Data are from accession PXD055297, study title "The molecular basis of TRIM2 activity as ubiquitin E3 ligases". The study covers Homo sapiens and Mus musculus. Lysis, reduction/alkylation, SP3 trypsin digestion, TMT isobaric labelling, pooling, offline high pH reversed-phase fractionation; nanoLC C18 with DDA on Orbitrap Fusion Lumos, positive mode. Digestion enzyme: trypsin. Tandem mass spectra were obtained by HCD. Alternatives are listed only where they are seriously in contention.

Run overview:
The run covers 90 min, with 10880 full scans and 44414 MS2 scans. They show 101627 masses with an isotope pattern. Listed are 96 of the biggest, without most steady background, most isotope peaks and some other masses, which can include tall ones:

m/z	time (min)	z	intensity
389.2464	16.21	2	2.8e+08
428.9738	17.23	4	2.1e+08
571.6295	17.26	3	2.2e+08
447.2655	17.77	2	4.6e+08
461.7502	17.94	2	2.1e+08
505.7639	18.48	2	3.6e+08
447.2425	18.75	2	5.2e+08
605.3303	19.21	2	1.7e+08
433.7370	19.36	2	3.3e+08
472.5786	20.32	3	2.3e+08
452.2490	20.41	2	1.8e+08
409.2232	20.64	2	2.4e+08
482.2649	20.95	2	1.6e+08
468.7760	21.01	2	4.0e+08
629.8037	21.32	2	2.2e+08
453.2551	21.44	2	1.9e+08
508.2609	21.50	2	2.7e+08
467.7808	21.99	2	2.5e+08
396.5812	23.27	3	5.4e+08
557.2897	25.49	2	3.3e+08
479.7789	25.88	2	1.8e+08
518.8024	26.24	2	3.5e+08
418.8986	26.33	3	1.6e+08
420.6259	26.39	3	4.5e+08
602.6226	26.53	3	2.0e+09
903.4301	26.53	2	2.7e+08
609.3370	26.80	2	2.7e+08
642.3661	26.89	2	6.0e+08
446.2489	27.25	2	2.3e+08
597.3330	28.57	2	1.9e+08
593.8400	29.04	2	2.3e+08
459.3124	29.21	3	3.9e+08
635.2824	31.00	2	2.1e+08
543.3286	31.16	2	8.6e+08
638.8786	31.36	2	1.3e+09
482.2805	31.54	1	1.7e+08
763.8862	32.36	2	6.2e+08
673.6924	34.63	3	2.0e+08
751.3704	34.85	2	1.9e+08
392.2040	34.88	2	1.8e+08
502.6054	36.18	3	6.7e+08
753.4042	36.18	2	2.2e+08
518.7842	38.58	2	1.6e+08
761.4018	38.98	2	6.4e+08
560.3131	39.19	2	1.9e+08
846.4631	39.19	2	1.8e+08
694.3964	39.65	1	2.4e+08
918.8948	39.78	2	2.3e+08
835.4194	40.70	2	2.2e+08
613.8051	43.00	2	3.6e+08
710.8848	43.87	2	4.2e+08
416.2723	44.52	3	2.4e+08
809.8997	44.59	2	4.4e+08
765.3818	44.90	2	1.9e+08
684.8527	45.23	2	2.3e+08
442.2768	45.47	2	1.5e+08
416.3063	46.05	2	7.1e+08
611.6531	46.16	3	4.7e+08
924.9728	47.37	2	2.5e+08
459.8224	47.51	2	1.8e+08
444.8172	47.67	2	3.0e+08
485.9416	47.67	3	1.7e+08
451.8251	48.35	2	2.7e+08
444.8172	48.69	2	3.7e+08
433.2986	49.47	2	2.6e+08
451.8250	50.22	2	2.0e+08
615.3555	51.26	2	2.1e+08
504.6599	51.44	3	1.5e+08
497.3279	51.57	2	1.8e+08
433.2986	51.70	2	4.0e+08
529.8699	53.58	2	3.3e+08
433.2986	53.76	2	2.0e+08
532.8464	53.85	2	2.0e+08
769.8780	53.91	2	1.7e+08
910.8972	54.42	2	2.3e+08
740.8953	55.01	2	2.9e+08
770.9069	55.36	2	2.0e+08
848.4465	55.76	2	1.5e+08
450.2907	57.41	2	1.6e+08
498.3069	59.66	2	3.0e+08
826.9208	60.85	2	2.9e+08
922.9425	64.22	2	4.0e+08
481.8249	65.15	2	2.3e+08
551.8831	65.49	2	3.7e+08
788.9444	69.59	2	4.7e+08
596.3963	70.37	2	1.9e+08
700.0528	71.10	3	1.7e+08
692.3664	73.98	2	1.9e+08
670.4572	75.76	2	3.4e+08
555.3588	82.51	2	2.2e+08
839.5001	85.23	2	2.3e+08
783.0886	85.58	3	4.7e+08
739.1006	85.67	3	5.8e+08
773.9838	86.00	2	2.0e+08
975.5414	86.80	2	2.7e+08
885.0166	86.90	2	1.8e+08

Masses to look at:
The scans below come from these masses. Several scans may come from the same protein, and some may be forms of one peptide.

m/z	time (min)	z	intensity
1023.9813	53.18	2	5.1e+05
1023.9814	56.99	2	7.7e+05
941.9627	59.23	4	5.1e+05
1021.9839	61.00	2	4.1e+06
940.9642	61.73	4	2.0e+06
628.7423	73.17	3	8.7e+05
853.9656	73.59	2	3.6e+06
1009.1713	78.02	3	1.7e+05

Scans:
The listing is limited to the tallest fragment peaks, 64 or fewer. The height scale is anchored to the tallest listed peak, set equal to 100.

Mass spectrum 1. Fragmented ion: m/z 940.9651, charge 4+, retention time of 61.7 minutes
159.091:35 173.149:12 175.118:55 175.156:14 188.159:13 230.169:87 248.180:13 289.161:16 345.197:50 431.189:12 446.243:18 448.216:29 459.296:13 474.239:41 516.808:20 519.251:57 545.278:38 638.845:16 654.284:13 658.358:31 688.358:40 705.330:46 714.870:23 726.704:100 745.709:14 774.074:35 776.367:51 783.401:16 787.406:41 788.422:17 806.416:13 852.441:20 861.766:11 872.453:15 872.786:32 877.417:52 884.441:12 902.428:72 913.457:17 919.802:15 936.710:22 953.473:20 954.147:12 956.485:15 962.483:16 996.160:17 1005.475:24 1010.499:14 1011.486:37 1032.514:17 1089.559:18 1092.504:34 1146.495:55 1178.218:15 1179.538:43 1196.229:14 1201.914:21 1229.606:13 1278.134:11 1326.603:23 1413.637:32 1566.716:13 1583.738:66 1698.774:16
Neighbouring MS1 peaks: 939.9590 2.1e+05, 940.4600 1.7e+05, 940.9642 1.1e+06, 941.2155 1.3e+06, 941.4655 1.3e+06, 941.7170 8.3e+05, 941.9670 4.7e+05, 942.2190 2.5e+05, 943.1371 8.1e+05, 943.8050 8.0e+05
Ions assigned:
159.09  immonium W
175.12  y1
230.17  intact tag
345.20  b1
431.19  y4-NH3
446.24  a2
448.22  y4
474.24  b2
519.25  y5
545.28  b3
658.36  b4
688.36  b12+++
705.33  y6
726.70  b13+++
745.71  b14+++
776.37  y7
783.40  b15+++
787.41  b5
872.45  y20+++
872.79  y20+++ M+1
877.42  y8
902.43  b6
936.71  parent-NH3++++
1005.48  y9
1089.56  b13++
1092.50  y10
1146.50  b8
1179.54  y11
1196.23  b27+++
1326.60  y12
1413.64  y13
1566.72  y15-NH3
1583.74  y15
1698.77  y16
Proposed sequence: (tmt)-DEALEDEDSK(tmt)K(tmt)DDGISFSSQTAWAGSER (0.99)
From: Eukaryotic translation initiation factor 2 subunit 2 (Eif2s2, Q99L45)

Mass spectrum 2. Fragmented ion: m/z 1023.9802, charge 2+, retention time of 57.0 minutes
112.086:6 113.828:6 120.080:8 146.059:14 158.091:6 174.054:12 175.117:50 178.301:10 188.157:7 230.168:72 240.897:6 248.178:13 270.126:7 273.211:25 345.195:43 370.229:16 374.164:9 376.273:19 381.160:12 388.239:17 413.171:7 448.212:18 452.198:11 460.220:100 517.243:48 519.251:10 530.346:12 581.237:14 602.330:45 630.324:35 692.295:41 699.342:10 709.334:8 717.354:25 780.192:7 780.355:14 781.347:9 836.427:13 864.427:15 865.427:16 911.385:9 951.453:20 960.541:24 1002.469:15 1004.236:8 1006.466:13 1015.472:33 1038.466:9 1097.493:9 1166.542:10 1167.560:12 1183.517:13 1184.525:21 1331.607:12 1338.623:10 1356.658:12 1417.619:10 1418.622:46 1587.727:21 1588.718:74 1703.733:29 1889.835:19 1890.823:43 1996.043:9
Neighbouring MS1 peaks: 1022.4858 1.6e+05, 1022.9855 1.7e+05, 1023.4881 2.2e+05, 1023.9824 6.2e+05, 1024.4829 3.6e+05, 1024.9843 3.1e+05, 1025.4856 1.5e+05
Compared with scan 1, this peptide measures about 1713.89 Da lighter. The peaks in common include that scan's b1, y1, y4 and y5.
Ions assigned:
112.09  immonium R-NH3
120.08  immonium F
158.09  y1-NH3
175.12  y1
230.17  intact tag
345.20  b1
374.16  y3-NH3
448.21  y4
460.22  b2
517.24  b3
519.25  y5
602.33  a4
630.32  b4
692.30  y6-NH3
699.34  b5-H2O
717.35  b5
780.36  y7
836.43  a6
864.43  b6
865.43  b6 M+1
951.45  b7
1015.47  parent-NH3++
1166.54  b9
1183.52  y11
1338.62  b11
1417.62  y13
1587.73  y15
Proposed sequence: (tmt)-DDGISFSSQTAW(kyn)AGSER (0.90)
From: Eukaryotic translation initiation factor 2 subunit 2 (Eif2s2, Q99L45)

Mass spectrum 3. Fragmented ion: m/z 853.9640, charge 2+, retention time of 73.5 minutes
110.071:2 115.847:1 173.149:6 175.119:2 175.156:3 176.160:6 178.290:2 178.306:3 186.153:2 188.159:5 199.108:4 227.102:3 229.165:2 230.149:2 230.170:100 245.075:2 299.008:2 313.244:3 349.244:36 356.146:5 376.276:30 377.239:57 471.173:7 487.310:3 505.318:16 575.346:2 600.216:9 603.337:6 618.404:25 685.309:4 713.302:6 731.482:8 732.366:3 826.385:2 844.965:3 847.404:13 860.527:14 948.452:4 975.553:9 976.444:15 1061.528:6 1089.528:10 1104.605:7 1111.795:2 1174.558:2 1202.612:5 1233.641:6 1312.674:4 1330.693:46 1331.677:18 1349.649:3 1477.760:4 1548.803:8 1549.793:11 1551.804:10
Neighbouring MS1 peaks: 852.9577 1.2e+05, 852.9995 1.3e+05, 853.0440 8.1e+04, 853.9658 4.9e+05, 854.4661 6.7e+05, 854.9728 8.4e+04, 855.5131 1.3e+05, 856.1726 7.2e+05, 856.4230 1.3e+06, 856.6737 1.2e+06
Ions assigned:
199.11  int. PE-CO
227.10  int. PE
230.17  intact tag
245.08  int. ED
349.24  a1
356.15  int. PEE
376.28  y1
377.24  b1
471.17  int. PEED
487.31  y2-H2O
505.32  y2
600.22  int. PEEDE
603.34  b3
618.40  y3
713.30  int. PEEDEI
731.48  y4
844.97  parent-H2O++
847.40  b5
860.53  y5
948.45  a6
975.55  y6
976.44  b6
1061.53  a7
1089.53  b7
1104.61  y7
1202.61  b8
1233.64  y8
1312.67  y9-H2O
1330.69  y9
Proposed sequence: (tmt)-FPEEDEILEK(tmt) (0.99)
From: Eukaryotic translation initiation factor 2 subunit 2 (Eif2s2, Q99L45)

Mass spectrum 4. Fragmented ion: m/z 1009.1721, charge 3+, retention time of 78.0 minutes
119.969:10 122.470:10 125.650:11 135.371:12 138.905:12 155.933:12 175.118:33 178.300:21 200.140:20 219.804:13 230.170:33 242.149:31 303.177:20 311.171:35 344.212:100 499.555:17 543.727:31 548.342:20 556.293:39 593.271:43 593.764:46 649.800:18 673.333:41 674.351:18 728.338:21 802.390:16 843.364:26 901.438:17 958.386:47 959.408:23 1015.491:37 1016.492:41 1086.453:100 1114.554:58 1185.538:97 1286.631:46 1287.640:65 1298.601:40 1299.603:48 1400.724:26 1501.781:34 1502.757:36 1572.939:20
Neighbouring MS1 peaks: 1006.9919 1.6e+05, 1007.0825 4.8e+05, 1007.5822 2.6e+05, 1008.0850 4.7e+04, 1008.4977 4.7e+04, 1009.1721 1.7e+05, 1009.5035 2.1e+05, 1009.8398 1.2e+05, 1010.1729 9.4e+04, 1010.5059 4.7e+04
Ions assigned:
175.12  y1
230.17  intact tag
242.15  int. IQ
303.18  y2
344.21  b1
556.29  b3
673.33  y6
728.34  b5
802.39  y7
843.36  b6
901.44  y8
958.39  b7
1015.49  y9
1016.49  y9 M+1
1086.45  b8
1114.55  y10
1185.54  b9
1286.63  y12
1287.64  y12 M+1
1298.60  b10
1299.60  b10 M+1
Proposed sequence: (tmt)-NPDGDDDQVIQVTITAVNVENAGQQR (0.99)
From: Microsomal triglyceride transfer protein large subunit (Mttp, O08601)

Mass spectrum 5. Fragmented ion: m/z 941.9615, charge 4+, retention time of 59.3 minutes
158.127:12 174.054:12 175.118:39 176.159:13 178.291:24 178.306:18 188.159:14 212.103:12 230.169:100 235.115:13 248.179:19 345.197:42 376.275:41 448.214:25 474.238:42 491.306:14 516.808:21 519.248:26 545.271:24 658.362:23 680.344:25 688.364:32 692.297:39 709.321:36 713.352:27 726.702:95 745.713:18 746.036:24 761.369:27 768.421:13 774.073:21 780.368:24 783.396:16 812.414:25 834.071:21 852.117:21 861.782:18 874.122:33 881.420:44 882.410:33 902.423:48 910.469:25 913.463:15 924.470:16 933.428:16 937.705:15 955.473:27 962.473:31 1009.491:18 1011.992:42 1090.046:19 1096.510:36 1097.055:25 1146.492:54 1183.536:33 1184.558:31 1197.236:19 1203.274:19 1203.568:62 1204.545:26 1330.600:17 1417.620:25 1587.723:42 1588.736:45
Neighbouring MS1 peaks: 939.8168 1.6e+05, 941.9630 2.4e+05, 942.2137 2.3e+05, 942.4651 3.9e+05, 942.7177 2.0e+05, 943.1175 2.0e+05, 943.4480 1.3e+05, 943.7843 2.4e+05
Against scan 1, the neutral mass is about 3.99 Da heavier. The peaks in common include scan 1's b8, b12+++, b13+++, b14+++, b15+++, y1, y4 and y5. Shifted by that mass: that scan's y6 to 709.32, y7 to 780.37, y8 to 881.42, y10 to 1096.51, y11 to 1183.54.
Ions assigned:
175.12  y1
230.17  intact tag
345.20  b1
448.21  y4
474.24  b2
519.25  y5
545.27  b3
658.36  b4
688.36  b12+++
692.30  y6-NH3
709.32  y6
726.70  b13+++
745.71  b14+++
780.37  y7
783.40  b15+++
812.41  b16+++
881.42  y8
902.42  b6
937.71  parent-NH3++++
1096.51  y10
1146.49  b8
1183.54  y11
1330.60  y12
1417.62  y13
1587.72  y15
1588.74  y15 M+1
Proposed sequence: (tmt)-DEALEDEDSK(tmt)K(tmt)DDGISFSSQTAW(kyn)AGSER (0.90)
From: Eukaryotic translation initiation factor 2 subunit 2 (Eif2s2, Q99L45)

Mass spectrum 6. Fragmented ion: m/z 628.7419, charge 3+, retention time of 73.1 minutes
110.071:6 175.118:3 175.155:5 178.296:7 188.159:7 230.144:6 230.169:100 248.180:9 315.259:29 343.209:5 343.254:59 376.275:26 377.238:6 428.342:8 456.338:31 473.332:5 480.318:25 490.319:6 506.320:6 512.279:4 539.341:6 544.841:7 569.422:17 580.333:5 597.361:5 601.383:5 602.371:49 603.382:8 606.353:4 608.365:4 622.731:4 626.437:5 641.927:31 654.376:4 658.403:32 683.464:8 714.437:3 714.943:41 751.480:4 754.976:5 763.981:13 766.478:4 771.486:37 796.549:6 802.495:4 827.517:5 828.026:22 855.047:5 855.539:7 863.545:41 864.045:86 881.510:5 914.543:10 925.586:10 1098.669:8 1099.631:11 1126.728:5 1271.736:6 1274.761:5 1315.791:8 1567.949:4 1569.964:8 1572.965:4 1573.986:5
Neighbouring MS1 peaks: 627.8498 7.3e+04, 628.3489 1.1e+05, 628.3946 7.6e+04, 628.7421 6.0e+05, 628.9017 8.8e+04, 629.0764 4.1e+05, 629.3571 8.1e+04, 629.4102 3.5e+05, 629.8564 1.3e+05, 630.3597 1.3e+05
Ions assigned:
230.17  intact tag
315.26  a1
343.25  b1
376.28  y1
428.34  a2
456.34  b2
480.32  y4++
544.84  y5++
569.42  b3
601.38  y6++
602.37  y3
626.44  b4
641.93  b8++
658.40  y8++
683.46  b5
714.94  y9++
754.98  b10++
771.49  y10++
796.55  b6
925.59  b7
1315.79  y8
Proposed sequence: (tmt)-LILGGLEK(tmt)PEK(tmt) (0.99)
From: Microsomal triglyceride transfer protein large subunit (Mttp, O08601)

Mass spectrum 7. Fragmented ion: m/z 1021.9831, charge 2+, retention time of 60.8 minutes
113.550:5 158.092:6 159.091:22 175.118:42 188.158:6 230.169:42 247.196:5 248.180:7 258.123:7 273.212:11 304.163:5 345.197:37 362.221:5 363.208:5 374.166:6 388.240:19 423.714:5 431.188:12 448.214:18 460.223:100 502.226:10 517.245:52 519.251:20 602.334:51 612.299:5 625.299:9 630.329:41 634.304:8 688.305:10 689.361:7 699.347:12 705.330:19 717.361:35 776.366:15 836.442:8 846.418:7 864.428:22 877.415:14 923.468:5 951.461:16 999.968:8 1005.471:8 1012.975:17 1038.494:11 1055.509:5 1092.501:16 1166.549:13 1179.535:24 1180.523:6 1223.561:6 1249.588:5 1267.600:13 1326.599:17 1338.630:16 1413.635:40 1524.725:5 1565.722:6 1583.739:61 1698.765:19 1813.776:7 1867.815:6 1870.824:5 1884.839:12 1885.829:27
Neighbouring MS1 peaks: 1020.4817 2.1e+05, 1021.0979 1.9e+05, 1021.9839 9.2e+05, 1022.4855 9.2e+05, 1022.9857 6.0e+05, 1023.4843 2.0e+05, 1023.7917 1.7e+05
Compared with scan 2, this peptide measures about 3.99 Da lighter. The peaks in common include that scan's b5, b6, b7, b9, b11, y1, y4 and y5. Shifted by that mass: scan 2's y7 to 776.37, y11 to 1179.54, y13 to 1413.64, y15 to 1583.74.
Ions assigned:
158.09  y1-NH3
159.09  immonium W
175.12  y1
230.17  intact tag
258.12  int. AW
304.16  y2
345.20  b1
374.17  y3-NH3
431.19  y4-NH3
448.21  y4
460.22  b2
502.23  y5-NH3
517.25  b3
519.25  y5
602.33  a4
630.33  b4
688.31  y6-NH3
689.36  a5
699.35  b5-H2O
705.33  y6
717.36  b5
776.37  y7
846.42  b6-H2O
864.43  b6
877.42  y8
923.47  a7
951.46  b7
1005.47  y9
1012.98  parent-H2O++
1038.49  b8
1092.50  y10
1166.55  b9
1179.54  y11
1249.59  b10-H2O
1267.60  b10
1326.60  y12
1338.63  b11
1413.64  y13
1524.73  b12
1565.72  y15-H2O
1583.74  y15
1698.77  y16
Proposed sequence: (tmt)-DDGISFSSQTAWAGSER (0.99)
From: Eukaryotic translation initiation factor 2 subunit 2 (Eif2s2, Q99L45)

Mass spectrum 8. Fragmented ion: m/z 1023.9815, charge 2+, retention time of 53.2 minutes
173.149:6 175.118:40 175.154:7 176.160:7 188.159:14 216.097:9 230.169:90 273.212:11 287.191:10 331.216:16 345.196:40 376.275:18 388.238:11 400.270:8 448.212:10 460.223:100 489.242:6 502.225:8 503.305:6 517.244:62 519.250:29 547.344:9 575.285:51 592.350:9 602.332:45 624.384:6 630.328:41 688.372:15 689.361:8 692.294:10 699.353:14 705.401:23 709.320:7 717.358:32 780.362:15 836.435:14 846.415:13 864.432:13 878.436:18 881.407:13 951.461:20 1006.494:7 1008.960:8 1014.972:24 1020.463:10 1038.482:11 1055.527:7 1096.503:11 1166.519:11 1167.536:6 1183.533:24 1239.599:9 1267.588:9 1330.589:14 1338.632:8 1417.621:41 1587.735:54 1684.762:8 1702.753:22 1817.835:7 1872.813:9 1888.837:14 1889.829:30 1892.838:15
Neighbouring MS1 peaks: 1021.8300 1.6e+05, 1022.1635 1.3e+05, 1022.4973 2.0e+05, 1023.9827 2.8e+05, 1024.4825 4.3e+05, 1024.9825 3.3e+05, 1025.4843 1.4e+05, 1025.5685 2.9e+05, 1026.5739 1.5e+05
The same precursor as scan 2, but 4 min earlier. The peaks in common include scan 2's b11, y1, y4, y5, y7, y11, y13 and y15.
Ions assigned:
175.12  y1
216.10  int. SQ
230.17  intact tag
345.20  b1
448.21  y4
460.22  b2
489.24  a3
502.23  y5-NH3
517.24  b3
519.25  y5
602.33  a4
630.33  b4
689.36  a5
692.29  y6-NH3
699.35  b5-H2O
709.32  y6
717.36  b5
780.36  y7
836.44  a6
846.42  b6-H2O
864.43  b6
881.41  y8
951.46  b7
1014.97  parent-H2O++
1038.48  b8
1096.50  y10
1166.52  y11-NH3
1183.53  y11
1239.60  a10
1267.59  b10
1330.59  y12
1338.63  b11
1417.62  y13
1587.74  y15
1684.76  y16-H2O
1702.75  y16
1872.81  b16
Proposed sequence: (tmt)-DDGISFSSQTAW(kyn)AGSER (0.90)
From: Eukaryotic translation initiation factor 2 subunit 2 (Eif2s2, Q99L45)

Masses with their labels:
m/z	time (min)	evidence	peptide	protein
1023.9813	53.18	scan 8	(tmt)-DDGISFSSQTAW(kyn)AGSER	Eif2s2
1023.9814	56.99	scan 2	(tmt)-DDGISFSSQTAW(kyn)AGSER	Eif2s2
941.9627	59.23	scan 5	(tmt)-DEALEDEDSK(tmt)K(tmt)DDGISFSSQTAW(kyn)AGSER	Eif2s2
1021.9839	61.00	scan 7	(tmt)-DDGISFSSQTAWAGSER	Eif2s2
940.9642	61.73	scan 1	(tmt)-DEALEDEDSK(tmt)K(tmt)DDGISFSSQTAWAGSER	Eif2s2
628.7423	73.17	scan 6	(tmt)-LILGGLEK(tmt)PEK(tmt)	Mttp
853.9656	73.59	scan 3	(tmt)-FPEEDEILEK(tmt)	Eif2s2
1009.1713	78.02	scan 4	(tmt)-NPDGDDDQVIQVTITAVNVENAGQQR	Mttp

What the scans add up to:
- Scans 1, 2, 3, 5, 7 and 8: 3 peptides of Eukaryotic translation initiation factor 2 subunit 2 (Eif2s2, Q99L45). These scans cover residues 133-170 of its 331 residues.
- Scans 4 and 6: 2 peptides of Microsomal triglyceride transfer protein large subunit (Mttp, O08601). These scans cover residues 71-96 and 456-466 of its 894 residues.